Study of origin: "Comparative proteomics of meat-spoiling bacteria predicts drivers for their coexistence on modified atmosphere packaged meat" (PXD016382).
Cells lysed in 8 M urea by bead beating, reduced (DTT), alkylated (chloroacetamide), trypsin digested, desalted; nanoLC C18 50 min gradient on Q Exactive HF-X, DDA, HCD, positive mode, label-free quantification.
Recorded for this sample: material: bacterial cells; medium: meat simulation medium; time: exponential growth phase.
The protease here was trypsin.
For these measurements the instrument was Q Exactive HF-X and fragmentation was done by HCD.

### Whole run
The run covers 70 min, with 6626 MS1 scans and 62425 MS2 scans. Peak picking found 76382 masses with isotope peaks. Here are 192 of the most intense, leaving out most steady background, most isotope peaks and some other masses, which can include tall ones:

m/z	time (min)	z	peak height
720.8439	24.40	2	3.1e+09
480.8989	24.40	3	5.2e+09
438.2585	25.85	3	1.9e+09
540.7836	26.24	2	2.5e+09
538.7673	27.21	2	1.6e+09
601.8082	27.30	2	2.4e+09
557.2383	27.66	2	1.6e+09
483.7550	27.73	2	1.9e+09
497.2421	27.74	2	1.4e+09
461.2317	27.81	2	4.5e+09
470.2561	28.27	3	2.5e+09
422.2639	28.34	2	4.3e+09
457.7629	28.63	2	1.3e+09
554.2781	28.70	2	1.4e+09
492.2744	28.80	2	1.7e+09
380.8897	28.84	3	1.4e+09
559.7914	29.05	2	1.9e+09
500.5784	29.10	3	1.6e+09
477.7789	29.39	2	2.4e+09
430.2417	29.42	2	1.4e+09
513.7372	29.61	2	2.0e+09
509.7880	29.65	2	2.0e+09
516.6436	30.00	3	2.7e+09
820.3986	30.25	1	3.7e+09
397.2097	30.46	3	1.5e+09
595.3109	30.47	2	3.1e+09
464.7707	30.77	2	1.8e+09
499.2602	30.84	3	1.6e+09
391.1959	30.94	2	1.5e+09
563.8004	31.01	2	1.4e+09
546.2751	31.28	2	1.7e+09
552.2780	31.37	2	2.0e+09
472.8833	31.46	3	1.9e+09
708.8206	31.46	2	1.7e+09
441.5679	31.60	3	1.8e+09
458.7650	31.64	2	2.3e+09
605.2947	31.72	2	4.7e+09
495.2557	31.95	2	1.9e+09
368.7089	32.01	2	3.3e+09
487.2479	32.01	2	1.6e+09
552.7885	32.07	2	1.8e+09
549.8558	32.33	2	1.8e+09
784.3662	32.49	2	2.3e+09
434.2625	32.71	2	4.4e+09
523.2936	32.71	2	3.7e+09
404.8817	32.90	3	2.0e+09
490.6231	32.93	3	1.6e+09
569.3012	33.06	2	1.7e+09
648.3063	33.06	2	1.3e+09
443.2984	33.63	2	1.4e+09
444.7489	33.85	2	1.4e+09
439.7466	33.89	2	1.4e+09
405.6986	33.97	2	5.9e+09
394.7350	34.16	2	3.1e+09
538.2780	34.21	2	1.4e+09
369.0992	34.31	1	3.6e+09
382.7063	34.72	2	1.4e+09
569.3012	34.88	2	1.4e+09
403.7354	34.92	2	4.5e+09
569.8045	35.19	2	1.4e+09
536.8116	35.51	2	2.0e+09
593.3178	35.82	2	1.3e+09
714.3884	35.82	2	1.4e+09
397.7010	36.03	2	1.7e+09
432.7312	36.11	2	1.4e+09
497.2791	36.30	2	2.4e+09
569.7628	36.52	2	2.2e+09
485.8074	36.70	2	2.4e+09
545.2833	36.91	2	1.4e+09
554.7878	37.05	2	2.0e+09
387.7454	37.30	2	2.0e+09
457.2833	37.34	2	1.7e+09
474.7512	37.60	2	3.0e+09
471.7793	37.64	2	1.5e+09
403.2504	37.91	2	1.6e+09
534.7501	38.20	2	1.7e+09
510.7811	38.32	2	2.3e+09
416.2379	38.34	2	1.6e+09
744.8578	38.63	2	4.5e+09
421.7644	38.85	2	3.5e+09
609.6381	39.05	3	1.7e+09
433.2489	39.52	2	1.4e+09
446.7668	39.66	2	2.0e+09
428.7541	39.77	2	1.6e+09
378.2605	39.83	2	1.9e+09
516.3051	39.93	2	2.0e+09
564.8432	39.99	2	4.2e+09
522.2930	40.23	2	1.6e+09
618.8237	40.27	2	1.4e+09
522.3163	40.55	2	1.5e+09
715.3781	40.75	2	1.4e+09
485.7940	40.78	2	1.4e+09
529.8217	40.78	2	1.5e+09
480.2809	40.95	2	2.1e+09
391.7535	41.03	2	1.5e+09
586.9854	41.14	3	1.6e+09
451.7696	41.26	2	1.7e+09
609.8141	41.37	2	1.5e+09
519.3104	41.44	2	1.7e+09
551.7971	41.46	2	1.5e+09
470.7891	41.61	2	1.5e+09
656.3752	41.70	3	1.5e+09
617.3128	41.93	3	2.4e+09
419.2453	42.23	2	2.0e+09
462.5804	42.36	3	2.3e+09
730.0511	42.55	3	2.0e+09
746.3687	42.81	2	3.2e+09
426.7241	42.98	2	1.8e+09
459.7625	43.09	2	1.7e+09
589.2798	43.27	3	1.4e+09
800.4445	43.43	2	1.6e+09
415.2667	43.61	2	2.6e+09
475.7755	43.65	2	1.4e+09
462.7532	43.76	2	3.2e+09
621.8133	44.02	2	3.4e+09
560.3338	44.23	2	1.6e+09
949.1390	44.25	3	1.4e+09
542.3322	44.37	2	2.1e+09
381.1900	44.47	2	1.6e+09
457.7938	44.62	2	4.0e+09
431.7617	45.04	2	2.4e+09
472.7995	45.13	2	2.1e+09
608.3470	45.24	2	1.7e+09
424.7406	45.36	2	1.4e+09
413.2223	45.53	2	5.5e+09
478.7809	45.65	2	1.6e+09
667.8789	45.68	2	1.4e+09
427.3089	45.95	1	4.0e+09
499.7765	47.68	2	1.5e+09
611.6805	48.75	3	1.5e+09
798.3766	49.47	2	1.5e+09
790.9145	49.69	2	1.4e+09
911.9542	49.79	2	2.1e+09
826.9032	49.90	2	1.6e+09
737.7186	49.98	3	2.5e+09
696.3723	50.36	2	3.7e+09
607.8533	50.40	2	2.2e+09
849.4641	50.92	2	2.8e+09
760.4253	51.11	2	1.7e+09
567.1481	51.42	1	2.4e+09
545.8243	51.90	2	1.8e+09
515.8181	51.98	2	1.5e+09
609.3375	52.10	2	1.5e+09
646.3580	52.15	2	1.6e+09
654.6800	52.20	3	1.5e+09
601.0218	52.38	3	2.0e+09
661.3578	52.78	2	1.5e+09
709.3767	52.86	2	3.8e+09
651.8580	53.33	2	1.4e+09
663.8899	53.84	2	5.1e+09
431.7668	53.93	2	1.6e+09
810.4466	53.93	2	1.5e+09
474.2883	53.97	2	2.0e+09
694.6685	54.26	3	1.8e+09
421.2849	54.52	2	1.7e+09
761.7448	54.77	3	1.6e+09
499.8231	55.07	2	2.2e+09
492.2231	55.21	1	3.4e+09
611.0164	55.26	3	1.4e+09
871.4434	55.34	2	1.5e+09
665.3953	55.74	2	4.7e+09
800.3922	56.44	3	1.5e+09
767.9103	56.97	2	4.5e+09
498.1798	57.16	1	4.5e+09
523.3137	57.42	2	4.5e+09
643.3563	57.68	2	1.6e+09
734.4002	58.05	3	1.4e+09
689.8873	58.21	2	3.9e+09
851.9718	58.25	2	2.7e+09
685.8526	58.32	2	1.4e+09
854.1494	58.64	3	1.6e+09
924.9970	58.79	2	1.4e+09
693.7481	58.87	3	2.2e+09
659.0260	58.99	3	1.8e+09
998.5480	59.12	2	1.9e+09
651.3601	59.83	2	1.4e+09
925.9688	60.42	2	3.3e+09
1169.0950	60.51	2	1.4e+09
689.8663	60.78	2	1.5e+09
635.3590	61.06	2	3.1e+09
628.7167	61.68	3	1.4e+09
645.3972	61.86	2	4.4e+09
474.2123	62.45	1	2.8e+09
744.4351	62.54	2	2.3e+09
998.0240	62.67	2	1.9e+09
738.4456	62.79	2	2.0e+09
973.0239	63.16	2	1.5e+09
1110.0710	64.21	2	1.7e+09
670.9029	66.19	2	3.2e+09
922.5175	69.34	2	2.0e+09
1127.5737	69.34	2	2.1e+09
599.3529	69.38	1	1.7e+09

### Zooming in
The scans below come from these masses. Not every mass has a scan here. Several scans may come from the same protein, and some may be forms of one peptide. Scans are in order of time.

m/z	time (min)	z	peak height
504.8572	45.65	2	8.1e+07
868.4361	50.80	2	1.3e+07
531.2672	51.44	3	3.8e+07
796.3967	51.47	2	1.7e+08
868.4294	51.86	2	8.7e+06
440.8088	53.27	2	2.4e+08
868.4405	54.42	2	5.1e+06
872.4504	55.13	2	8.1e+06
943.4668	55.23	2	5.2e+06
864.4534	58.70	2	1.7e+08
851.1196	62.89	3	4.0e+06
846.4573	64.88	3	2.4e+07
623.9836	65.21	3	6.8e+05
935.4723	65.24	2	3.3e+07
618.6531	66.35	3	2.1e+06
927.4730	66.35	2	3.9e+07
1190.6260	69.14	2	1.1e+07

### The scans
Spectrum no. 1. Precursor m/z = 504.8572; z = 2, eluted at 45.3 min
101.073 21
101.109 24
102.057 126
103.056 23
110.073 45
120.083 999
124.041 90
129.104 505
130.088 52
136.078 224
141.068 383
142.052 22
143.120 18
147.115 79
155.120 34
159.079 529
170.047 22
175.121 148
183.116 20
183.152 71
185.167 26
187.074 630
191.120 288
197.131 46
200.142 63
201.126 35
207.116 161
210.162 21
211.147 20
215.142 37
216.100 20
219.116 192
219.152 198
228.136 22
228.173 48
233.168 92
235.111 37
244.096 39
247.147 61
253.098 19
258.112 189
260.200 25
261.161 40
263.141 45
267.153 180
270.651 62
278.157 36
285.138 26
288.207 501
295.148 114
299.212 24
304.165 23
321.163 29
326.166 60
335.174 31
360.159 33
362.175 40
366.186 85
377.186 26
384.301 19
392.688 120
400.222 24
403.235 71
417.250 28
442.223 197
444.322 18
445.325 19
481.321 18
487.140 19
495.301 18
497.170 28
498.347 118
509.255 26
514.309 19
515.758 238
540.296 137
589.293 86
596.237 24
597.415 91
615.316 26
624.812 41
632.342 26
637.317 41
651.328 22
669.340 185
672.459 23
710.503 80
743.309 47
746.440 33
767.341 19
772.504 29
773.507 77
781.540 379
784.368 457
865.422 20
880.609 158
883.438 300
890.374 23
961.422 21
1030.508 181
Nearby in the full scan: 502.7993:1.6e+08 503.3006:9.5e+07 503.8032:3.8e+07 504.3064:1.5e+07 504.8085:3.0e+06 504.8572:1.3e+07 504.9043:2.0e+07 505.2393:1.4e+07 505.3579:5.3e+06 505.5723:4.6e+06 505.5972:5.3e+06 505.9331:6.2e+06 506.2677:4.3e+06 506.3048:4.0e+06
Interpretation: KVAIVPILR [99%]
Peak annotations: 175.121 -> y1 +R, 288.207 -> y2 +L, 498.347 -> y4 +PI, 597.415 -> y5 +V, 710.503 -> y6 +I, 781.540 -> y7 +A, 880.609 -> y8 +V, 228.173 -> b2 +KV, 299.212 -> b3 +A, 481.321 -> y4-NH3, 210.162 -> b2-H2O, 211.147 -> b2-NH3, 101.109 -> a1

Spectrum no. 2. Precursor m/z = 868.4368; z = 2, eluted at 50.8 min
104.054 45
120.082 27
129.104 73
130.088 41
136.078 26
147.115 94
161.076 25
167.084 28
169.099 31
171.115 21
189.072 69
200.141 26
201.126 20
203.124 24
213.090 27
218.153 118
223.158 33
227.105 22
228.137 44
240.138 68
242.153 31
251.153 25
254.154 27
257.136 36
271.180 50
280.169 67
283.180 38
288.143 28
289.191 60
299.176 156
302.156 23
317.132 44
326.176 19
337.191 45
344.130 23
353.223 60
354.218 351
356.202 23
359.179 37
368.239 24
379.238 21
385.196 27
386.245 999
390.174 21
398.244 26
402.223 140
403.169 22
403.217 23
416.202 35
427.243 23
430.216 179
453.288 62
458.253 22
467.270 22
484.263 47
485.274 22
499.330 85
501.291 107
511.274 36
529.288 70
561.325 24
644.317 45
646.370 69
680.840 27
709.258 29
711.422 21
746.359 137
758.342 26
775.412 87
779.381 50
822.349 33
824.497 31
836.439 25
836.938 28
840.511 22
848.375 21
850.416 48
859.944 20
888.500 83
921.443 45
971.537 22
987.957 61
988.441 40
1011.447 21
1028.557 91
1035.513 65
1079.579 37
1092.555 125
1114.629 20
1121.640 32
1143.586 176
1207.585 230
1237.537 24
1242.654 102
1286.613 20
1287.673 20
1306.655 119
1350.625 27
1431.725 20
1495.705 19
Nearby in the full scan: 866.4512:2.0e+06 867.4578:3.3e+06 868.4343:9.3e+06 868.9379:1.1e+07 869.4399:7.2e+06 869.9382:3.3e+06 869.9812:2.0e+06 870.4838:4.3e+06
Interpretation: AGLGMVDGM(+15.99)LEM(+15.99)IPAAK [99%]
Peak annotations: 147.115 -> y1 +K, 218.153 -> y2 +A, 289.191 -> y3 +A, 386.245 -> y4 +P, 499.330 -> y5 +I, 646.370 -> y6 +M(+15.99), 775.412 -> y7 +E, 888.500 -> y8 +L, 1092.555 -> y10 +GM(+15.99), 1207.585 -> y11 +D, 1306.655 -> y12 +V, 242.153 -> b3 +AGL, 299.176 -> b4 +G, 430.216 -> b5 +M, 529.288 -> b6 +V, 644.317 -> b7 +D, 848.375 -> b9 +GM(+15.99), 1237.537 -> b12 +LEM(+15.99), 1350.625 -> b13 +I, 129.104 -> y1-H2O, 130.088 -> y1-NH3, 200.141 -> y2-H2O, 201.126 -> y2-NH3, 271.180 -> y3-H2O, 824.497 -> y8-CH4SO, 971.537 -> y9-CH4SO, 1028.557 -> y10-CH4SO, 1143.586 -> y11-CH4SO, 1242.654 -> y12-CH4SO, 511.274 -> b6-H2O, 402.223 -> a5, 501.291 -> a6, 836.439 -> p-CH4SO²⁺, 161.076 -> internal-GM-CO, 169.099 -> internal-PA, 171.115 -> internal-GL, 189.072 -> internal-GM, 228.137 -> internal-GLG, 240.138 -> internal-PAA, 288.143 -> internal-GMV, 302.156 -> internal-LGM, 353.223 -> internal-IPAA, 359.179 -> internal-GLGM, 390.174 -> internal-M(+15.99)LE, 403.169 -> internal-GMVD, 104.054 -> immonium M, 836.938 -> p-CH4SO²⁺ isotope

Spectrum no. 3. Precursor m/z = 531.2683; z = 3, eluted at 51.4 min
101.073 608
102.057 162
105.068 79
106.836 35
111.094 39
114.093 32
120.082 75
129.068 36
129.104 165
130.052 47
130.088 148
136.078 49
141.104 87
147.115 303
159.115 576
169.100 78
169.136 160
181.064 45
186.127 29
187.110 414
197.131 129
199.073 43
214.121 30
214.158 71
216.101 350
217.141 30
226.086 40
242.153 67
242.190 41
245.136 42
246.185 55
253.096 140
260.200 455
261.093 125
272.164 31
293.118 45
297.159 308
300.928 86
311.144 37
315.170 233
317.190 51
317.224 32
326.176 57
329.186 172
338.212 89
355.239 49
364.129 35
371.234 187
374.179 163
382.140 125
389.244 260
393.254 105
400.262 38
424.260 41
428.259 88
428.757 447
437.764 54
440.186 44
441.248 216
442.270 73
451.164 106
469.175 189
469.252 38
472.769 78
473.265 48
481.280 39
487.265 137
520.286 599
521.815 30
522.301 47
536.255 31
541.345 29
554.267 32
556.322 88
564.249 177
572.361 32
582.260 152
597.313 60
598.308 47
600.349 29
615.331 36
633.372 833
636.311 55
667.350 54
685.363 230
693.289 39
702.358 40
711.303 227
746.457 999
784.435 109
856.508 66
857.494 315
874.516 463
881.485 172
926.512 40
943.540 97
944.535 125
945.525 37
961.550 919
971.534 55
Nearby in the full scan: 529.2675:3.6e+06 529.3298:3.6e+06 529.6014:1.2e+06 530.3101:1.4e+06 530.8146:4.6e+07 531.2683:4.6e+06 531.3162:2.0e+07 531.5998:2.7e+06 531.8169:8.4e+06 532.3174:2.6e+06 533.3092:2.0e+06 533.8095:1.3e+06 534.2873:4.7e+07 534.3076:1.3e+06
Interpretation: DHESLEPVEYFVK [99%]
Peak annotations: 147.115 -> y1 +K, 246.185 -> y2 +V, 393.254 -> y3 +F, 197.131 -> y3²⁺, 556.322 -> y4 +Y, 685.363 -> y5 +E, 784.435 -> y6 +V, 881.485 -> y7 +P, 441.248 -> y7²⁺, 253.096 -> b2 +DH, 382.140 -> b3 +E, 469.175 -> b4 +S, 582.260 -> b5 +L, 711.303 -> b6 +E, 129.104 -> y1-H2O, 130.088 -> y1-NH3, 667.350 -> y5-H2O, 597.313 -> y10-NH3²⁺, 364.129 -> b3-H2O, 451.164 -> b4-H2O, 226.086 -> b4-H2O²⁺, 564.249 -> b5-H2O, 693.289 -> b6-H2O, 554.267 -> a5, 326.176 -> internal-EPV, 440.186 -> internal-EYF, 636.311 -> internal-PVEYF, 102.057 -> immonium E, 120.082 -> immonium F, 136.078 -> immonium Y
Another precursor seems to contribute: VSQLLMELK, 2+, precursor 530.81. Ions: 187.110 -> b2, 260.200 -> y2, 315.170 -> b3, 389.244 -> y3, 428.259 -> b4, 520.286 -> y4, 541.345 -> b5, 633.372 -> y5, 746.457 -> y6, 874.516 -> y7, 961.550 -> y8

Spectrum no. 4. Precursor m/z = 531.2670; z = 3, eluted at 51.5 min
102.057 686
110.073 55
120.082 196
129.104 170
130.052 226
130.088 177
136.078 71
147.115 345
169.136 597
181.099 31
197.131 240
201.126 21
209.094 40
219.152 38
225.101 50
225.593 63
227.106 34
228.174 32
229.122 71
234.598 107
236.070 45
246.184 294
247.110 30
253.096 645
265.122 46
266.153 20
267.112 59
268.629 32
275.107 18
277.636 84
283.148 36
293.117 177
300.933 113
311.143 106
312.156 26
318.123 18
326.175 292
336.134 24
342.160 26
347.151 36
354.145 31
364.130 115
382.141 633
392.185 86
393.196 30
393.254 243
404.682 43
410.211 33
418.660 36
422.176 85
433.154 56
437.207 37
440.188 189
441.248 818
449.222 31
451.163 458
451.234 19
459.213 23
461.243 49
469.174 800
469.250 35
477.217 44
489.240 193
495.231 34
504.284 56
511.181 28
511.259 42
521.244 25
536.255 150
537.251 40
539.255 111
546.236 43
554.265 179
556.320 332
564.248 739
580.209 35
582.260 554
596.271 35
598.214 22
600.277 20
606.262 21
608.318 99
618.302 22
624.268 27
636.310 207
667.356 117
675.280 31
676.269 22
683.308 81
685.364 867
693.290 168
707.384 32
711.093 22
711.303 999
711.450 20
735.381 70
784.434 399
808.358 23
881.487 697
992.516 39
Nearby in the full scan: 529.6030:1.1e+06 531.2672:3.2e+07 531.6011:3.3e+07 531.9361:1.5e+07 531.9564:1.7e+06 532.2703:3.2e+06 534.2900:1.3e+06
The same precursor as scan 3 and at about the same time. Shared peaks include scan 3's y2, y3, y3²⁺, y4, y5, y6, y7 and y7²⁺.
Interpretation: DHESLEPVEYFVK [99%]
Peak annotations: 147.115 -> y1 +K, 246.184 -> y2 +V, 393.254 -> y3 +F, 197.131 -> y3²⁺, 556.320 -> y4 +Y, 685.364 -> y5 +E, 784.434 -> y6 +V, 881.487 -> y7 +P, 441.248 -> y7²⁺, 253.096 -> b2 +DH, 382.141 -> b3 +E, 469.174 -> b4 +S, 582.260 -> b5 +L, 711.303 -> b6 +E, 808.358 -> b7 +P, 404.682 -> b7²⁺, 600.277 -> b10²⁺ +VEY, 129.104 -> y1-H2O, 130.088 -> y1-NH3, 228.174 -> y2-H2O, 667.356 -> y5-H2O, 992.516 -> y8-H2O, 364.130 -> b3-H2O, 451.163 -> b4-H2O, 564.248 -> b5-H2O, 693.290 -> b6-H2O, 347.151 -> b6-H2O²⁺, 225.101 -> a2, 354.145 -> a3, 554.265 -> a5, 683.308 -> a6, 201.126 -> internal-SL, 209.094 -> internal-EP-H2O, 227.106 -> internal-EP, 229.122 -> internal-VE, 265.122 -> internal-EY-CO, 267.112 -> internal-HE, 275.107 -> internal-EY-H2O, 283.148 -> internal-YF-CO, 293.117 -> internal-EY, 311.143 -> internal-YF, 326.175 -> internal-EPV, 392.185 -> internal-VEY, 410.211 -> internal-YFV, 422.176 -> internal-EYF-H2O, 440.188 -> internal-EYF, 459.213 -> internal-ESLE, 489.240 -> internal-PVEY, 539.255 -> internal-VEYF, 636.310 -> internal-PVEYF, 735.381 -> internal-PVEYFV, 102.057 -> immonium E, 110.073 -> immonium H, 120.082 -> immonium F, 136.078 -> immonium Y

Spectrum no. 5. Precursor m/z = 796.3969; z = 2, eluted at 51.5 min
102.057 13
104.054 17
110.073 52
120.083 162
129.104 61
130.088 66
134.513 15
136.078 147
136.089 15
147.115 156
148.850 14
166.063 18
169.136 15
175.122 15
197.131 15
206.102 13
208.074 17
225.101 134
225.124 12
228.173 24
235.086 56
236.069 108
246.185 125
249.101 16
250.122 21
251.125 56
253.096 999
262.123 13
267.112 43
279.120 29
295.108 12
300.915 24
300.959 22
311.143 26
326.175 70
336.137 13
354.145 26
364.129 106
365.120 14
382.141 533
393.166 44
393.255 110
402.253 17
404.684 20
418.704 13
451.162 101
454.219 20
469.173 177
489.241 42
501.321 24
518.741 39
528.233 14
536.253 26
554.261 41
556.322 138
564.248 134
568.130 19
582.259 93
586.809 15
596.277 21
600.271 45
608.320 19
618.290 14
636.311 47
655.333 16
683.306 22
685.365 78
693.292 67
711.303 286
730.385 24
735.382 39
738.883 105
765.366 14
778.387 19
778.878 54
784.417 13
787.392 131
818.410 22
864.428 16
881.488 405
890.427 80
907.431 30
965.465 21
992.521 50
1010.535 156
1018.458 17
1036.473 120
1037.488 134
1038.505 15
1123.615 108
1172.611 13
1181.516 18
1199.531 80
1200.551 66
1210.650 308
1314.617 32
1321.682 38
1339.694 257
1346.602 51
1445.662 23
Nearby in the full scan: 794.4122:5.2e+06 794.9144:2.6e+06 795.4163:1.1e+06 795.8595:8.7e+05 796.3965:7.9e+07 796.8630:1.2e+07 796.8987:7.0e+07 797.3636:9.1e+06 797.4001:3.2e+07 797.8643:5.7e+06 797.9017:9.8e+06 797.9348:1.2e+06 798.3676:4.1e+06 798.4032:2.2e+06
The same neutral mass as scan 4, at another charge and at about the same time. Shared peaks include scan 4's b7²⁺, b10²⁺, y1, y2, y3, y4, y5 and y7.
Interpretation: DHESLEPVEYFVK [99%]
Peak annotations: 147.115 -> y1 +K, 246.185 -> y2 +V, 393.255 -> y3 +F, 556.322 -> y4 +Y, 685.365 -> y5 +E, 881.488 -> y7 +PV, 1010.535 -> y8 +E, 1123.615 -> y9 +L, 1210.650 -> y10 +S, 1339.694 -> y11 +E, 738.883 -> y12²⁺ +H, 253.096 -> b2 +DH, 382.141 -> b3 +E, 469.173 -> b4 +S, 582.259 -> b5 +L, 711.303 -> b6 +E, 404.684 -> b7²⁺ +P, 907.431 -> b8 +V, 454.219 -> b8²⁺, 1036.473 -> b9 +E, 518.741 -> b9²⁺, 1199.531 -> b10 +Y, 600.271 -> b10²⁺, 1346.602 -> b11 +F, 1445.662 -> b12 +V, 129.104 -> y1-H2O, 130.088 -> y1-NH3, 228.173 -> y2-H2O, 992.521 -> y8-H2O, 1321.682 -> y11-H2O, 235.086 -> b2-H2O, 364.129 -> b3-H2O, 451.162 -> b4-H2O, 564.248 -> b5-H2O, 693.292 -> b6-H2O, 1018.458 -> b9-H2O, 1181.516 -> b10-H2O, 225.101 -> a2, 354.145 -> a3, 554.261 -> a5, 683.306 -> a6, 787.392 -> p-H2O²⁺, 169.136 -> internal-PV-CO, 197.131 -> internal-PV, 249.101 -> internal-HE-H2O, 267.112 -> internal-HE, 311.143 -> internal-YF, 326.175 -> internal-EPV, 489.241 -> internal-PVEY, 636.311 -> internal-PVEYF, 735.382 -> internal-PVEYFV, 102.057 -> immonium E, 110.073 -> immonium H, 120.083 -> immonium F, 136.078 -> immonium Y
Another precursor seems to contribute: MFNYFC(+57.02)NDVQVR, 2+, precursor 796.86. Ions: 175.122 -> y1, 279.120 -> b2, 393.166 -> b3, 402.253 -> y3, 501.321 -> y4, 890.427 -> y7

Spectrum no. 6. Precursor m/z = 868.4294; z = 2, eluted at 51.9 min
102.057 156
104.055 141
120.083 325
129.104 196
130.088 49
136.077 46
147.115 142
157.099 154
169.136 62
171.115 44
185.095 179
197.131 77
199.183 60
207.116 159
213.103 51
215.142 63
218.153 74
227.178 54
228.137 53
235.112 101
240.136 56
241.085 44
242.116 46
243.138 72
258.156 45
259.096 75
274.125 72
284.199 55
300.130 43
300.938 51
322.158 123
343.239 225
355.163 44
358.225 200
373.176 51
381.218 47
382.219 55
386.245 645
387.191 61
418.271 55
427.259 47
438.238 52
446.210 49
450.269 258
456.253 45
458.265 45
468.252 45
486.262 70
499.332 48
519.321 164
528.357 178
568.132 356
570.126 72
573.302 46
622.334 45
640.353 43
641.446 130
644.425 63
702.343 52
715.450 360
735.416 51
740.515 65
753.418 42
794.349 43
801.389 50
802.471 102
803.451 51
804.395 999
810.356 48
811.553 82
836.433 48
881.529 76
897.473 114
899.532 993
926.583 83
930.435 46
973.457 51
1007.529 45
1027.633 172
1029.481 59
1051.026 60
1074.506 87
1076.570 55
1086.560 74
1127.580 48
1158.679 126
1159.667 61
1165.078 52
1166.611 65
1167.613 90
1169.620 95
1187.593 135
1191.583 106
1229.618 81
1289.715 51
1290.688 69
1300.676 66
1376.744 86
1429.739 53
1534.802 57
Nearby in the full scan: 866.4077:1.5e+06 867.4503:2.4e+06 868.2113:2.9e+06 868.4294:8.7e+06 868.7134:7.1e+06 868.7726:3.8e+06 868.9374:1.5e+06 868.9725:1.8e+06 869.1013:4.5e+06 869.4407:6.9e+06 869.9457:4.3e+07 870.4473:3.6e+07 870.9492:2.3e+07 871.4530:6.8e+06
Same precursor as scan 2. A modification may sit on another residue here, which would move the fragments between the two sites. Recurring here: that scan's y1, y2, y4 and y5.
Interpretation: AGLGM(+15.99)VDGM(+15.99)LEMIPAAK [50%]; else AGLGM(+15.99)VDGMLEM(+15.99)IPAAK [40%]
The peaks do not settle the modification site.
Peak annotations for the first candidate: 147.115 -> y1 +K, 218.153 -> y2 +A, 386.245 -> y4 +PA, 499.332 -> y5 +I, 1076.570 -> y10, 1191.583 -> y11 +D, 804.395 -> y15²⁺, 446.210 -> b5, 129.104 -> y1-H2O, 130.088 -> y1-NH3, 836.433 -> p-CH4SO²⁺, 228.137 -> internal-GLG, 240.136 -> internal-PAA, 102.057 -> immonium E, 104.055 -> immonium M
Another precursor seems to contribute: FSGSGC(+57.02)TISTASASMMTDAVIGKPVK, 3+, precursor 868.43. Ions: 235.112 -> b2, 343.239 -> y3, 528.357 -> y5, 641.446 -> y6, 740.515 -> y7, 810.356 -> b8, 811.553 -> y8, 926.583 -> y9, 1027.633 -> y10, 1289.715 -> y12, 1376.744 -> y13

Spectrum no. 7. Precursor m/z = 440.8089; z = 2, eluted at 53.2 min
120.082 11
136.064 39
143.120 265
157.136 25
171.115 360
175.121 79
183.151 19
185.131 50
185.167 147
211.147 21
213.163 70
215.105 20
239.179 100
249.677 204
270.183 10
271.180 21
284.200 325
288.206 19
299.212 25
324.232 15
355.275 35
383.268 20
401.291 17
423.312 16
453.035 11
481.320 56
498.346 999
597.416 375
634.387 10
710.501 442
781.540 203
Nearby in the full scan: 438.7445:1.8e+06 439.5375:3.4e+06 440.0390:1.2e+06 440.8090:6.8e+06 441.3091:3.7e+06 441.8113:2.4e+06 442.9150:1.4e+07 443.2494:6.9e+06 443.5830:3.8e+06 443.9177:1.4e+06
Against scan 1, this peptide measures about 128.10 Da lighter. Shared peaks include that scan's y1, y2, y4, y5, y6 and y7. Moved by the same mass: that scan's b3 to 171.115 (b2 here).
Interpretation: VAIVPILR [99%]
Peak annotations: 175.121 -> y1 +R, 288.206 -> y2 +L, 401.291 -> y3 +I, 498.346 -> y4 +P, 249.677 -> y4²⁺, 597.416 -> y5 +V, 299.212 -> y5²⁺, 710.501 -> y6 +I, 781.540 -> y7 +A, 171.115 -> b2 +VA, 284.200 -> b3 +I, 383.268 -> b4 +V, 271.180 -> y2-NH3, 481.320 -> y4-NH3, 143.120 -> a2, 355.275 -> a4, 157.136 -> internal-AI-CO, 183.151 -> internal-PI-CO, 185.131 -> internal-AI, 185.167 -> internal-IV-CO, 211.147 -> internal-PI, 213.163 -> internal-IV, 324.232 -> internal-PIL

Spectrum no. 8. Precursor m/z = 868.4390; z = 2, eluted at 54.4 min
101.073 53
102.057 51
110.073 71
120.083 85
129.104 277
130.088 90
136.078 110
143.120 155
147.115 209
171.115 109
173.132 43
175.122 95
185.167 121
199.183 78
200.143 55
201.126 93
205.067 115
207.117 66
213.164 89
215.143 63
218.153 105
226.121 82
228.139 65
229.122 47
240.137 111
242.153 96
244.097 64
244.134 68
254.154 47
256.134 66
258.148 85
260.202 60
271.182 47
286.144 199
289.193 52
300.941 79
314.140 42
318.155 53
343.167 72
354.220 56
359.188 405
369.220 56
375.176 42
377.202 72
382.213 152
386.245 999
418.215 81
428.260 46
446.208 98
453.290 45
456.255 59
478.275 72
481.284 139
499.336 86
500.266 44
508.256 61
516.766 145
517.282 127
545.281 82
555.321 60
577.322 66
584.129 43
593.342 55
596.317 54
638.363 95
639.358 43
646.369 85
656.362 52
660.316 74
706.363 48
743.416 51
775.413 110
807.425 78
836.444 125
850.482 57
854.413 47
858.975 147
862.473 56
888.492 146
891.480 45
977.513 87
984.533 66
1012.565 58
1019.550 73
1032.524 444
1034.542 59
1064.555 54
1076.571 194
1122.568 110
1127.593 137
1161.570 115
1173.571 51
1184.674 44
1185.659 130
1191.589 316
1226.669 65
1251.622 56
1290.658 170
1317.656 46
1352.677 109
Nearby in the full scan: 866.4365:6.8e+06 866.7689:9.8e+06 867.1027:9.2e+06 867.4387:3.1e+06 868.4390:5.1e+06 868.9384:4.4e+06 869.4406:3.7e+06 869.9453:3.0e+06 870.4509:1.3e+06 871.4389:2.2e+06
The same precursor as scan 2, but 4 min later. A modification may sit on another residue here, which would move the fragments between the two sites. The peaks in common include that scan's y1, y2, y3, y4, y5, y6, y7 and y8.
Interpretation: AGLGM(+15.99)VDGMLEM(+15.99)IPAAK [99%]
Peak annotations: 147.115 -> y1 +K, 218.153 -> y2 +A, 289.193 -> y3 +A, 386.245 -> y4 +P, 499.336 -> y5 +I, 646.369 -> y6 +M(+15.99), 775.413 -> y7 +E, 888.492 -> y8 +L, 1019.550 -> y9 +M, 1076.571 -> y10 +G, 1191.589 -> y11 +D, 1290.658 -> y12 +V, 242.153 -> b3 +AGL, 446.208 -> b5 +GM(+15.99), 545.281 -> b6 +V, 660.316 -> b7 +D, 129.104 -> y1-H2O, 130.088 -> y1-NH3, 200.143 -> y2-H2O, 201.126 -> y2-NH3, 271.182 -> y3-H2O, 369.220 -> y4-NH3, 1012.565 -> y10-CH4SO, 1127.593 -> y11-CH4SO, 1173.571 -> y11-H2O, 1226.669 -> y12-CH4SO, 382.213 -> b5-CH4SO, 481.284 -> b6-CH4SO, 101.073 -> a2, 418.215 -> a5, 228.139 -> internal-GLG, 240.137 -> internal-PAA, 318.155 -> internal-LGM(+15.99), 375.176 -> internal-GLGM(+15.99), 102.057 -> immonium E

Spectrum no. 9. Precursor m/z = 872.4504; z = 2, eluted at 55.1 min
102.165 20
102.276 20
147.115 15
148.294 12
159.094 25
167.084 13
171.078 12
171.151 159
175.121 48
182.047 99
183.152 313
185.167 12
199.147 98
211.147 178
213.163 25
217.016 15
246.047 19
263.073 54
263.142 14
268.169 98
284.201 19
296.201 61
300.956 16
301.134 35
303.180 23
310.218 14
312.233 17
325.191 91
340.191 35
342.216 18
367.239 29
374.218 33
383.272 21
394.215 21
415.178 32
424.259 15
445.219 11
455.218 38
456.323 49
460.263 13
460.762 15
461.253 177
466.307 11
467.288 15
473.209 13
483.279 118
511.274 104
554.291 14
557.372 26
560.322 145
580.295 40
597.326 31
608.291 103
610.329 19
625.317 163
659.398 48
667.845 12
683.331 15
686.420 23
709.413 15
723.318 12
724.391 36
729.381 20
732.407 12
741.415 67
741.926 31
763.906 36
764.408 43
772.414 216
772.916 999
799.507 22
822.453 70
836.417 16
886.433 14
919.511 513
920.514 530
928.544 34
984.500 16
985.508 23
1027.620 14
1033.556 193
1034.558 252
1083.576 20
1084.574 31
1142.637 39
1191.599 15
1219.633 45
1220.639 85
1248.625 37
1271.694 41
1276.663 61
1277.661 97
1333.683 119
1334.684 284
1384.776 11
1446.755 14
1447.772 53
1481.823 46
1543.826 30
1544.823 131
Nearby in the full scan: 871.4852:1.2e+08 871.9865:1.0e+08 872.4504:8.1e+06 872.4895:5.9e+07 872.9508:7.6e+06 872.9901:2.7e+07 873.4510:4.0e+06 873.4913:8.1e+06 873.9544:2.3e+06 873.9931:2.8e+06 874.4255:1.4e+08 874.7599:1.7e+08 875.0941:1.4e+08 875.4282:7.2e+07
Interpretation: DM(+15.99)PLEDVEIETPLVK [90%]
Peak annotations: 147.115 -> y1 +K, 456.323 -> y4 +PLV, 557.372 -> y5 +T, 686.420 -> y6 +E, 799.507 -> y7 +I, 928.544 -> y8 +E, 1027.620 -> y9 +V, 1142.637 -> y10 +D, 1271.694 -> y11 +E, 1384.776 -> y12 +L, 1481.823 -> y13 +P, 741.415 -> y13²⁺, 263.073 -> b2 +DM(+15.99), 473.209 -> b4 +PL, 732.407 -> y13-H2O²⁺, 445.219 -> a4
Another precursor seems to contribute: VVPLGGWNPYVVSAQR, 2+, precursor 871.49. Ions: 175.121 -> y1, 199.147 -> b2, 296.201 -> b3, 303.180 -> y2, 374.218 -> y3, 461.253 -> y4, 466.307 -> b5, 560.322 -> y5, 709.413 -> b7, 822.453 -> y7, 919.511 -> y8, 920.514 -> b9, 1033.556 -> y9, 1083.576 -> b10, 1219.633 -> y10, 1276.663 -> y11, 1333.683 -> y12, 1543.826 -> y14

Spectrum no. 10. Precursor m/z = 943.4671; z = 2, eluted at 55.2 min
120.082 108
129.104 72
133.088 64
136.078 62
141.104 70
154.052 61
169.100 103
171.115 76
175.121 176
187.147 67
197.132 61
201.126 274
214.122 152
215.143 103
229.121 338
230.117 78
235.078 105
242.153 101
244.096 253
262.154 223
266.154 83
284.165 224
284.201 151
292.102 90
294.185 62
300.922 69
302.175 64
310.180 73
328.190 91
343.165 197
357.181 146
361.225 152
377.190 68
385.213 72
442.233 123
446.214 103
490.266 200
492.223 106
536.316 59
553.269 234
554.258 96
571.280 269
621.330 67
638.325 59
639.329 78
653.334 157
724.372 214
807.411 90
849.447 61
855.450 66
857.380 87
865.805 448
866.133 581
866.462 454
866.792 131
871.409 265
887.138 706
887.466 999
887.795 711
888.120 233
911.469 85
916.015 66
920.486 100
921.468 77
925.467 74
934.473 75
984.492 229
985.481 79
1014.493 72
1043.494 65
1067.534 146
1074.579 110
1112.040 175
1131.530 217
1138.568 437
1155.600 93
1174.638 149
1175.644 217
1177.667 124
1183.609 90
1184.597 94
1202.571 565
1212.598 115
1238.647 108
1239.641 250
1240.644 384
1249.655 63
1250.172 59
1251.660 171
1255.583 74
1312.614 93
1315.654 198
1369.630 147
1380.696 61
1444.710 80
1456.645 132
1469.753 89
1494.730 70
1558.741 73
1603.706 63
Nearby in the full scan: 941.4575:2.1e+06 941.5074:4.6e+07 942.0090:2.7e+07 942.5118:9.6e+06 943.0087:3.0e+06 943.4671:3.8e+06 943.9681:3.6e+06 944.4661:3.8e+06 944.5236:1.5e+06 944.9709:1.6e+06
Interpretation: EVVNEIAM(+15.99)LM(+15.99)AYEVSR [99%]
Peak annotations: 175.121 -> y1 +R, 262.154 -> y2 +S, 361.225 -> y3 +V, 490.266 -> y4 +E, 653.334 -> y5 +Y, 724.372 -> y6 +A, 871.409 -> y7 +M(+15.99), 984.492 -> y8 +L, 1131.530 -> y9 +M(+15.99), 1202.571 -> y10 +A, 1315.654 -> y11 +I, 1444.710 -> y12 +E, 1558.741 -> y13 +N, 229.121 -> b2 +EV, 328.190 -> b3 +V, 442.233 -> b4 +N, 571.280 -> b5 +E, 807.411 -> y7-CH4SO, 1067.534 -> y9-CH4SO, 1138.568 -> y10-CH4SO, 1251.660 -> y11-CH4SO, 1380.696 -> y12-CH4SO, 310.180 -> b3-H2O, 553.269 -> b5-H2O, 554.258 -> b5-NH3, 201.126 -> a2, 911.469 -> p-CH4SO²⁺, 343.165 -> internal-VNE, 357.181 -> internal-NEI, 136.078 -> immonium Y

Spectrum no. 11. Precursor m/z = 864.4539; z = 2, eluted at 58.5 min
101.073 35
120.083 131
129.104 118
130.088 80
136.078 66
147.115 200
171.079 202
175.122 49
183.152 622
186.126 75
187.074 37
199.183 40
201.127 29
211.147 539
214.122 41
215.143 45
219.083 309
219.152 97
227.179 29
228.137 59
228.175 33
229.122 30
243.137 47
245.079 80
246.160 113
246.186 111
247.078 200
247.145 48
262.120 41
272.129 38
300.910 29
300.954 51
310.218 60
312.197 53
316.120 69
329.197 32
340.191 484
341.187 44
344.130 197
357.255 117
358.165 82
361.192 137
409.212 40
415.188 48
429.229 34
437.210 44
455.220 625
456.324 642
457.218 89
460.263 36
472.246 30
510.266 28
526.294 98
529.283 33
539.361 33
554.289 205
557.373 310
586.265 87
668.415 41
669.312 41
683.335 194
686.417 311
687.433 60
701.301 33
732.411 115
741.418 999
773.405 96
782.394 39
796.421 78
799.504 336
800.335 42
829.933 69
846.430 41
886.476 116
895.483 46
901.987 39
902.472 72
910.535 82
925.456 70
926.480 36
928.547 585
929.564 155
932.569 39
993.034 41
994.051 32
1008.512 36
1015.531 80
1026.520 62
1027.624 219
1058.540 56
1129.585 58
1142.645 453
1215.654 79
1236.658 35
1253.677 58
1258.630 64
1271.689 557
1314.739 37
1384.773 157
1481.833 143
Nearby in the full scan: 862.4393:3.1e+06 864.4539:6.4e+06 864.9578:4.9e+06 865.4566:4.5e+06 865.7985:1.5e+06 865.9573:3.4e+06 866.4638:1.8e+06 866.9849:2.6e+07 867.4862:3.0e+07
Against scan 9, this peptide measures about 15.99 Da lighter. The peaks in common include scan 9's y7, y8, y9, y10, y11, y12, y13 and y13²⁺. Shifted by that mass: scan 9's b2 to 247.078, b4 to 457.218.
Interpretation: DMPLEDVEIETPLVK [99%]
Peak annotations: 147.115 -> y1 +K, 246.186 -> y2 +V, 456.324 -> y4 +PL, 557.373 -> y5 +T, 686.417 -> y6 +E, 799.504 -> y7 +I, 928.547 -> y8 +E, 1027.624 -> y9 +V, 1142.645 -> y10 +D, 1271.689 -> y11 +E, 1384.773 -> y12 +L, 1481.833 -> y13 +P, 741.418 -> y13²⁺, 247.078 -> b2 +DM, 344.130 -> b3 +P, 457.218 -> b4 +L, 586.265 -> b5 +E, 129.104 -> y1-H2O, 130.088 -> y1-NH3, 228.175 -> y2-H2O, 539.361 -> y5-H2O, 910.535 -> y8-H2O, 1253.677 -> y11-H2O, 732.411 -> y13-H2O²⁺, 219.083 -> a2, 183.152 -> internal-PL-CO, 201.127 -> internal-VE-CO, 211.147 -> internal-PL, 215.143 -> internal-LE-CO, 229.122 -> internal-VE, 243.137 -> internal-LE, 245.079 -> internal-ED, 310.218 -> internal-PLV, 312.197 -> internal-TPL, 340.191 -> internal-PLE, 358.165 -> internal-LED, 455.220 -> internal-PLED, 554.289 -> internal-PLEDV, 683.335 -> internal-PLEDVE

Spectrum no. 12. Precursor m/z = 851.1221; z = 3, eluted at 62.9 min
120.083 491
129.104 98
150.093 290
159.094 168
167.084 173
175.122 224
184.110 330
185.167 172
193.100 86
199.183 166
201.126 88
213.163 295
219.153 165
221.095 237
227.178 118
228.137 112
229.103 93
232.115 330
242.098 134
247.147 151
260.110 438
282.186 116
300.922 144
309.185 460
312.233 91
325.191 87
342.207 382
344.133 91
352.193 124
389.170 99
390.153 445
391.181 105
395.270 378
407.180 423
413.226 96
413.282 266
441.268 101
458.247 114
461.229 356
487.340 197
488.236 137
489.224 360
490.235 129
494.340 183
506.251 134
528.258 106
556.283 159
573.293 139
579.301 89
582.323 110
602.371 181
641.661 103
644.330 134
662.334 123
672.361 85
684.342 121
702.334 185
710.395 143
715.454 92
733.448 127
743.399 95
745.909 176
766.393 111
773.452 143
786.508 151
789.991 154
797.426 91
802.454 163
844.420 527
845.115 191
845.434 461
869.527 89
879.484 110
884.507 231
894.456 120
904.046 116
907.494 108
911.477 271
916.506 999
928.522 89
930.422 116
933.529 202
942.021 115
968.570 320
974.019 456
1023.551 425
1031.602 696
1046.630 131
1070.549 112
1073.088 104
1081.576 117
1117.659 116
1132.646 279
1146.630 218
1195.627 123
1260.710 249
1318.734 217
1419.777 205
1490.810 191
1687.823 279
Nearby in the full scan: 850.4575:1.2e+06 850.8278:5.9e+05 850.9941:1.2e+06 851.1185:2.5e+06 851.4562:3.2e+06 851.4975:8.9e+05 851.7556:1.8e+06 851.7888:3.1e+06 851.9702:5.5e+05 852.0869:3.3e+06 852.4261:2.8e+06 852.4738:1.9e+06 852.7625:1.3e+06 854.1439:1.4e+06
Interpretation: QMFVVDPMLATGGSAIM(+15.99)AIDALKR [99%]
Peak annotations: 175.122 -> y1 +R, 487.340 -> y4 +ALK, 602.371 -> y5 +D, 715.454 -> y6 +I, 933.529 -> y8 +M(+15.99)A, 1046.630 -> y9 +I, 1117.659 -> y10 +A, 1318.734 -> y13 +GGS, 1419.777 -> y14 +T, 710.395 -> y14²⁺, 1490.810 -> y15 +A, 745.909 -> y15²⁺, 802.454 -> y16²⁺ +L, 916.506 -> y18²⁺ +PM, 974.019 -> y19²⁺ +D, 1023.551 -> y20²⁺ +V, 1073.088 -> y21²⁺ +V, 1146.630 -> y22²⁺ +F, 260.110 -> b2 +QM, 407.180 -> b3 +F, 506.251 -> b4 +V, 869.527 -> y8-CH4SO, 884.507 -> y18-CH4SO²⁺, 907.494 -> y18-H2O²⁺, 942.021 -> y19-CH4SO²⁺, 242.098 -> b2-H2O, 389.170 -> b3-H2O, 390.153 -> b3-NH3, 488.236 -> b4-H2O, 489.224 -> b4-NH3, 702.334 -> b6-H2O, 930.422 -> b8-H2O, 232.115 -> a2, 845.115 -> p-H2O³⁺, 845.434 -> p-NH3³⁺, 219.153 -> internal-FV-CO, 229.103 -> internal-PM, 247.147 -> internal-FV, 344.133 -> internal-DPM, 413.226 -> internal-PMLA, 120.083 -> immonium F
Another precursor seems to contribute: LLDVQTPELTIVFGR, 2+, precursor 851.00. Ions: 227.178 -> b2, 342.207 -> b3, 1031.602 -> y9, 1132.646 -> y10, 1260.710 -> y11

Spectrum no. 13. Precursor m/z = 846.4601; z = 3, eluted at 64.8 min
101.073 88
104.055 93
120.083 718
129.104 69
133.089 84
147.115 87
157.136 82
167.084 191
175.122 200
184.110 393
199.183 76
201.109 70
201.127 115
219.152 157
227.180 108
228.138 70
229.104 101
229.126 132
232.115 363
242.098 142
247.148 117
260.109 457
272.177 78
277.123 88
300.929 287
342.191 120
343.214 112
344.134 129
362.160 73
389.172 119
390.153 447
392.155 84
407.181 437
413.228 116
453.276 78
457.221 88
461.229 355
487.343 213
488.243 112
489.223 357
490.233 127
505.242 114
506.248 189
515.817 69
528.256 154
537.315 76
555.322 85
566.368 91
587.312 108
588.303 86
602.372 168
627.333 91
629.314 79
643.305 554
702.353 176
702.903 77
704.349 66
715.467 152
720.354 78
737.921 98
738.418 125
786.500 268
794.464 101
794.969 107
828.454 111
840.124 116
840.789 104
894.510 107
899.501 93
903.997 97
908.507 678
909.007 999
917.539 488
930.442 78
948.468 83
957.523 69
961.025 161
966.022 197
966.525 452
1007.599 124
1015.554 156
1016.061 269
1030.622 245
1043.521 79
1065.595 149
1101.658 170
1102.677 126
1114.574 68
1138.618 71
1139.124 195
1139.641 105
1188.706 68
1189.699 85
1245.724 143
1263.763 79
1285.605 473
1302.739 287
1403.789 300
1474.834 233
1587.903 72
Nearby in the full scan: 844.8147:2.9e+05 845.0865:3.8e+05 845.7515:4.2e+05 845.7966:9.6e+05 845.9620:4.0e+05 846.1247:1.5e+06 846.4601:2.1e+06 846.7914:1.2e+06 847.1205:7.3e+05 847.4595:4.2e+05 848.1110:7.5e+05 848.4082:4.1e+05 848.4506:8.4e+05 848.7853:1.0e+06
Interpretation: QMFVVDPMLATGGSAIMAIDALKR as its M+2 isotope [99%]
Peak annotations: 175.122 -> y1 +R, 487.343 -> y4 +ALK, 602.372 -> y5 +D, 786.500 -> y7 +AI, 917.539 -> y8 +M, 1030.622 -> y9 +I, 515.817 -> y9²⁺, 1101.658 -> y10 +A, 1188.706 -> y11 +S, 1245.724 -> y12 +G, 1302.739 -> y13 +G, 1403.789 -> y14 +T, 1474.834 -> y15 +A, 737.921 -> y15²⁺, 1587.903 -> y16 +L, 794.464 -> y16²⁺, 908.507 -> y18²⁺ +PM, 966.022 -> y19²⁺ +D, 1015.554 -> y20²⁺ +V, 1138.618 -> y22²⁺ +FV, 260.109 -> b2 +QM, 407.181 -> b3 +F, 506.248 -> b4 +V, 720.354 -> b6 +VD, 899.501 -> y18-H2O²⁺, 242.098 -> b2-H2O, 389.172 -> b3-H2O, 390.153 -> b3-NH3, 488.243 -> b4-H2O, 489.223 -> b4-NH3, 587.312 -> b5-H2O, 930.442 -> b8-H2O, 1043.521 -> b9-H2O, 101.073 -> a1, 232.115 -> a2, 342.191 -> internal-PML, 344.134 -> internal-DPM, 413.228 -> internal-PMLA, 457.221 -> internal-DPML, 104.055 -> immonium M, 120.083 -> immonium F, 738.418 -> y15²⁺ isotope, 794.969 -> y16²⁺ isotope, 909.007 -> y18²⁺ isotope, 966.525 -> y19²⁺ isotope, 1016.061 -> y20²⁺ isotope, 1139.124 -> y22²⁺ isotope

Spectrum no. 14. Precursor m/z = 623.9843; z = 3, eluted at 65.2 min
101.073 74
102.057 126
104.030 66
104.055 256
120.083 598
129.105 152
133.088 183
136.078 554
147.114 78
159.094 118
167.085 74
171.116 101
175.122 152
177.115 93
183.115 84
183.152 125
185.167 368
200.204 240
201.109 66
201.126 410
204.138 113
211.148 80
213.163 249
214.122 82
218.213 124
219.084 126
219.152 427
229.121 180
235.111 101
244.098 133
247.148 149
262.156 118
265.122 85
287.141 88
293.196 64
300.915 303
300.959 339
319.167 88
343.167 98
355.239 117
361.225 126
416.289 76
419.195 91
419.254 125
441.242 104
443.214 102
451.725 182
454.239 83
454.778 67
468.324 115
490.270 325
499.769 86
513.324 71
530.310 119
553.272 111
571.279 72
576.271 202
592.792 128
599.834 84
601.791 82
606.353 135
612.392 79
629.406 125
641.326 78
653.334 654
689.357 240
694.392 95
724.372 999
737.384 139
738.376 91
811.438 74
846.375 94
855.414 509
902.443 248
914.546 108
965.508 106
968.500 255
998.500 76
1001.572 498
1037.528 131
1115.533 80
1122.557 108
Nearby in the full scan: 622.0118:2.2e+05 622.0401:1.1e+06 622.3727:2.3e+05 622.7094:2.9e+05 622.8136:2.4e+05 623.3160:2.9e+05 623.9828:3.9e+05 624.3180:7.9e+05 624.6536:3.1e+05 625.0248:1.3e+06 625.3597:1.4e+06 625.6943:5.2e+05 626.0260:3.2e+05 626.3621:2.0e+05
Relative to scan 10, the neutral mass is about 15.99 Da lighter. The peaks in common include scan 10's b2, b5, y1, y2, y3, y4, y5 and y6. Shifted by that mass: that scan's y7 to 855.414, y8 to 968.500, y9 to 1115.533.
Interpretation: EVVNEIAM(+15.99)LMAYEVSR [99%]
Peak annotations: 175.122 -> y1 +R, 262.156 -> y2 +S, 361.225 -> y3 +V, 490.270 -> y4 +E, 653.334 -> y5 +Y, 724.372 -> y6 +A, 855.414 -> y7 +M, 968.500 -> y8 +L, 1115.533 -> y9 +M(+15.99), 229.121 -> b2 +EV, 571.279 -> b5 +VNE, 902.443 -> b8 +IAM(+15.99), 641.326 -> y11-H2O²⁺, 553.272 -> b5-H2O, 738.376 -> b7-NH3, 998.500 -> b9-NH3, 102.057 -> a1, 201.126 -> a2, 343.167 -> internal-VNE, 104.055 -> immonium M, 136.078 -> immonium Y

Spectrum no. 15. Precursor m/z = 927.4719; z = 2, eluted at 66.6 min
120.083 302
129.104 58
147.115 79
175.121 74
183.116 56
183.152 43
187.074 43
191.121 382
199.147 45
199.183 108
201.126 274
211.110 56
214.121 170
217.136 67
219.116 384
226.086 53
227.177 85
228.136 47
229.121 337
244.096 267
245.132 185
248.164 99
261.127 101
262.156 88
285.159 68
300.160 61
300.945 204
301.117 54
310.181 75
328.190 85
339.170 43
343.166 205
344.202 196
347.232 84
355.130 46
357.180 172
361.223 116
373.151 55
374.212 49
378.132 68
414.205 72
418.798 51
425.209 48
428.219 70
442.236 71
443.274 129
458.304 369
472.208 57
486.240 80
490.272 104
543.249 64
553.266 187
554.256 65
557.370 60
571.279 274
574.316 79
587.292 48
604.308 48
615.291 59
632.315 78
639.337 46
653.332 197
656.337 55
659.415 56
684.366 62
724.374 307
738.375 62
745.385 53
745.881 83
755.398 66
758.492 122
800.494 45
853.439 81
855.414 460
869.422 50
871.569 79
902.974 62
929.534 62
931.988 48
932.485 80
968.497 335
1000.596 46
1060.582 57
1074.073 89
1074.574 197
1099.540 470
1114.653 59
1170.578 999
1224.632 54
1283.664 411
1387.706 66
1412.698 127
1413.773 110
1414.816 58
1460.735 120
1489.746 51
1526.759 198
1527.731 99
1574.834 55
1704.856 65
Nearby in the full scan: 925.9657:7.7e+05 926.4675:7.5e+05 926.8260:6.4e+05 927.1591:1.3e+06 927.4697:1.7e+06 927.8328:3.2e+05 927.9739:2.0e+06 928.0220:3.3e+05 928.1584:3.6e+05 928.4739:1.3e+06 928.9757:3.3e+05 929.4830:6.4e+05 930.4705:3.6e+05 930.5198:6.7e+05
Against scan 14, this peptide measures about 16.00 Da lighter. Recurring here: that scan's y1, y2, y3, y4, y5, y6, y7 and y8. Moved by the same mass: scan 14's y9 to 1099.540.
Interpretation: EVVNEIAMLMAYEVSR [99%]
Peak annotations: 175.121 -> y1 +R, 262.156 -> y2 +S, 361.223 -> y3 +V, 490.272 -> y4 +E, 653.332 -> y5 +Y, 724.374 -> y6 +A, 855.414 -> y7 +M, 968.497 -> y8 +L, 1099.540 -> y9 +M, 1170.578 -> y10 +A, 1283.664 -> y11 +I, 1412.698 -> y12 +E, 1526.759 -> y13 +N, 229.121 -> b2 +EV, 328.190 -> b3 +V, 442.236 -> b4 +N, 571.279 -> b5 +E, 684.366 -> b6 +I, 755.398 -> b7 +A, 344.202 -> y3-NH3, 211.110 -> b2-H2O, 310.181 -> b3-H2O, 425.209 -> b4-NH3, 553.266 -> b5-H2O, 554.256 -> b5-NH3, 738.375 -> b7-NH3, 869.422 -> b8-NH3, 201.126 -> a2, 199.147 -> internal-VV, 214.121 -> internal-VN, 226.086 -> internal-NE-H2O, 244.096 -> internal-NE, 339.170 -> internal-NEI-H2O, 343.166 -> internal-VNE, 357.180 -> internal-NEI, 428.219 -> internal-NEIA
Another precursor seems to contribute: AFIGNEPFVVMLGDDIMEDKVPLTK, 3+, precursor 926.82. Ions: 147.115 -> y1, 219.116 -> b2, 248.164 -> y2, 458.304 -> y4, 557.370 -> y5, 632.315 -> b6, 800.494 -> y7, 1060.582 -> y9, 1074.574 -> b10

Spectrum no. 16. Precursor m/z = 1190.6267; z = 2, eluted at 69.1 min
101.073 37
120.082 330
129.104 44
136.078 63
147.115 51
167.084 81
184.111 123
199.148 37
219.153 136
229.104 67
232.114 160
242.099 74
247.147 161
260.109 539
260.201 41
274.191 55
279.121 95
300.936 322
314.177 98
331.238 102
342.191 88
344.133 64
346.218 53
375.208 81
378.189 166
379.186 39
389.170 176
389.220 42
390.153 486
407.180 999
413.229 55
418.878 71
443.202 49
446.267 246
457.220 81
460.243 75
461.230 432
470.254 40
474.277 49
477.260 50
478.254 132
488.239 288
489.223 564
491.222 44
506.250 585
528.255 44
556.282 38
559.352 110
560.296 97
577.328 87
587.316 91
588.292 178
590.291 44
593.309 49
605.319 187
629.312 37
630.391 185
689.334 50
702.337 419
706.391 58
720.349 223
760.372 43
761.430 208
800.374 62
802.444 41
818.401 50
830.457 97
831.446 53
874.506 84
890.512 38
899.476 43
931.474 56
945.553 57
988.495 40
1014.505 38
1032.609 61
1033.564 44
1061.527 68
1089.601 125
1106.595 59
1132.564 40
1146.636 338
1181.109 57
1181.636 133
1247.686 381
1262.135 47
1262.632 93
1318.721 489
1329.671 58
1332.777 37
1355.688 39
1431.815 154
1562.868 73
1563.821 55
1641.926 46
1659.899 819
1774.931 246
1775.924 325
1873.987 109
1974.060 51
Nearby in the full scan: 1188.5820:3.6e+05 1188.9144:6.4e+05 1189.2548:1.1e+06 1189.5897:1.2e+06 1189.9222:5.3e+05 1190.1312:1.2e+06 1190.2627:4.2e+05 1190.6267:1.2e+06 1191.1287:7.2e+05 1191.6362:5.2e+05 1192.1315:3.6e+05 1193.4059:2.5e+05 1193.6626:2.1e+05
Interpretation: QMFVVDPMLATGGSAIMAIDALK as its M+1 isotope [99%]
Peak annotations: 147.115 -> y1 +K, 260.201 -> y2 +L, 331.238 -> y3 +A, 446.267 -> y4 +D, 559.352 -> y5 +I, 630.391 -> y6 +A, 761.430 -> y7 +M, 874.506 -> y8 +I, 945.553 -> y9 +A, 1089.601 -> y11 +GS, 1146.636 -> y12 +G, 1247.686 -> y13 +T, 1318.721 -> y14 +A, 1431.815 -> y15 +L, 1562.868 -> y16 +M, 1659.899 -> y17 +P, 830.457 -> y17²⁺, 1774.931 -> y18 +D, 1873.987 -> y19 +V, 260.109 -> b2 +QM, 407.180 -> b3 +F, 506.250 -> b4 +V, 605.319 -> b5 +V, 720.349 -> b6 +D, 1061.527 -> b9 +PML, 1132.564 -> b10 +A, 129.104 -> y1-H2O, 242.099 -> b2-H2O, 389.170 -> b3-H2O, 390.153 -> b3-NH3, 488.239 -> b4-H2O, 489.223 -> b4-NH3, 587.316 -> b5-H2O, 588.292 -> b5-NH3, 702.337 -> b6-H2O, 800.374 -> b7-NH3, 101.073 -> a1, 232.114 -> a2, 379.186 -> a3, 478.254 -> a4, 577.328 -> a5, 1181.109 -> p-H2O²⁺, 199.148 -> internal-VV, 219.153 -> internal-FV-CO, 229.104 -> internal-PM, 247.147 -> internal-FV, 279.121 -> internal-MF, 314.177 -> internal-VVD, 342.191 -> internal-PML, 344.133 -> internal-DPM, 346.218 -> internal-FVV, 378.189 -> internal-MFV, 413.229 -> internal-PMLA, 443.202 -> internal-VDPM, 457.220 -> internal-DPML, 477.260 -> internal-MFVV, 120.082 -> immonium F, 1775.924 -> y18 isotope

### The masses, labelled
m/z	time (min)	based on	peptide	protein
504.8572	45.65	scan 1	KVAIVPILR	upp
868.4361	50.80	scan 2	AGLGMVDGM(+15.99)LEM(+15.99)IPAAK	upp
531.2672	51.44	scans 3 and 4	DHESLEPVEYFVK	upp
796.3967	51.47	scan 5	DHESLEPVEYFVK	upp
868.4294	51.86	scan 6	AGLGM(+15.99)VDGM(+15.99)LEMIPAAK (site uncertain)	upp
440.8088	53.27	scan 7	VAIVPILR	upp
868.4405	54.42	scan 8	AGLGM(+15.99)VDGMLEM(+15.99)IPAAK	upp
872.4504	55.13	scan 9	DM(+15.99)PLEDVEIETPLVK	upp
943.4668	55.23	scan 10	EVVNEIAM(+15.99)LM(+15.99)AYEVSR	upp
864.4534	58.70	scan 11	DMPLEDVEIETPLVK	upp
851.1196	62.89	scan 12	QMFVVDPMLATGGSAIM(+15.99)AIDALKR	upp
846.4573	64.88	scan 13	QMFVVDPMLATGGSAIMAIDALKR as its M+2 isotope	upp
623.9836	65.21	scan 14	EVVNEIAM(+15.99)LMAYEVSR	upp
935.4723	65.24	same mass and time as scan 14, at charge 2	EVVNEIAM(+15.99)LMAYEVSR	upp
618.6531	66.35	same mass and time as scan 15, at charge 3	EVVNEIAMLMAYEVSR	upp
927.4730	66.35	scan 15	EVVNEIAMLMAYEVSR	upp
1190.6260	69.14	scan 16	QMFVVDPMLATGGSAIMAIDALK as its M+1 isotope	upp

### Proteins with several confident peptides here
- Scans 1, 2, 3, 4, 5, 6, 7, 8, 9, 10, 11, 12, 13, 14, 15 and 16: 8 peptides of Uracil phosphoribosyltransferase (upp, A0AAW9K1K4). These scans cover residues 31-61, 71-96, 105-117 and 126-149 of its 209 residues.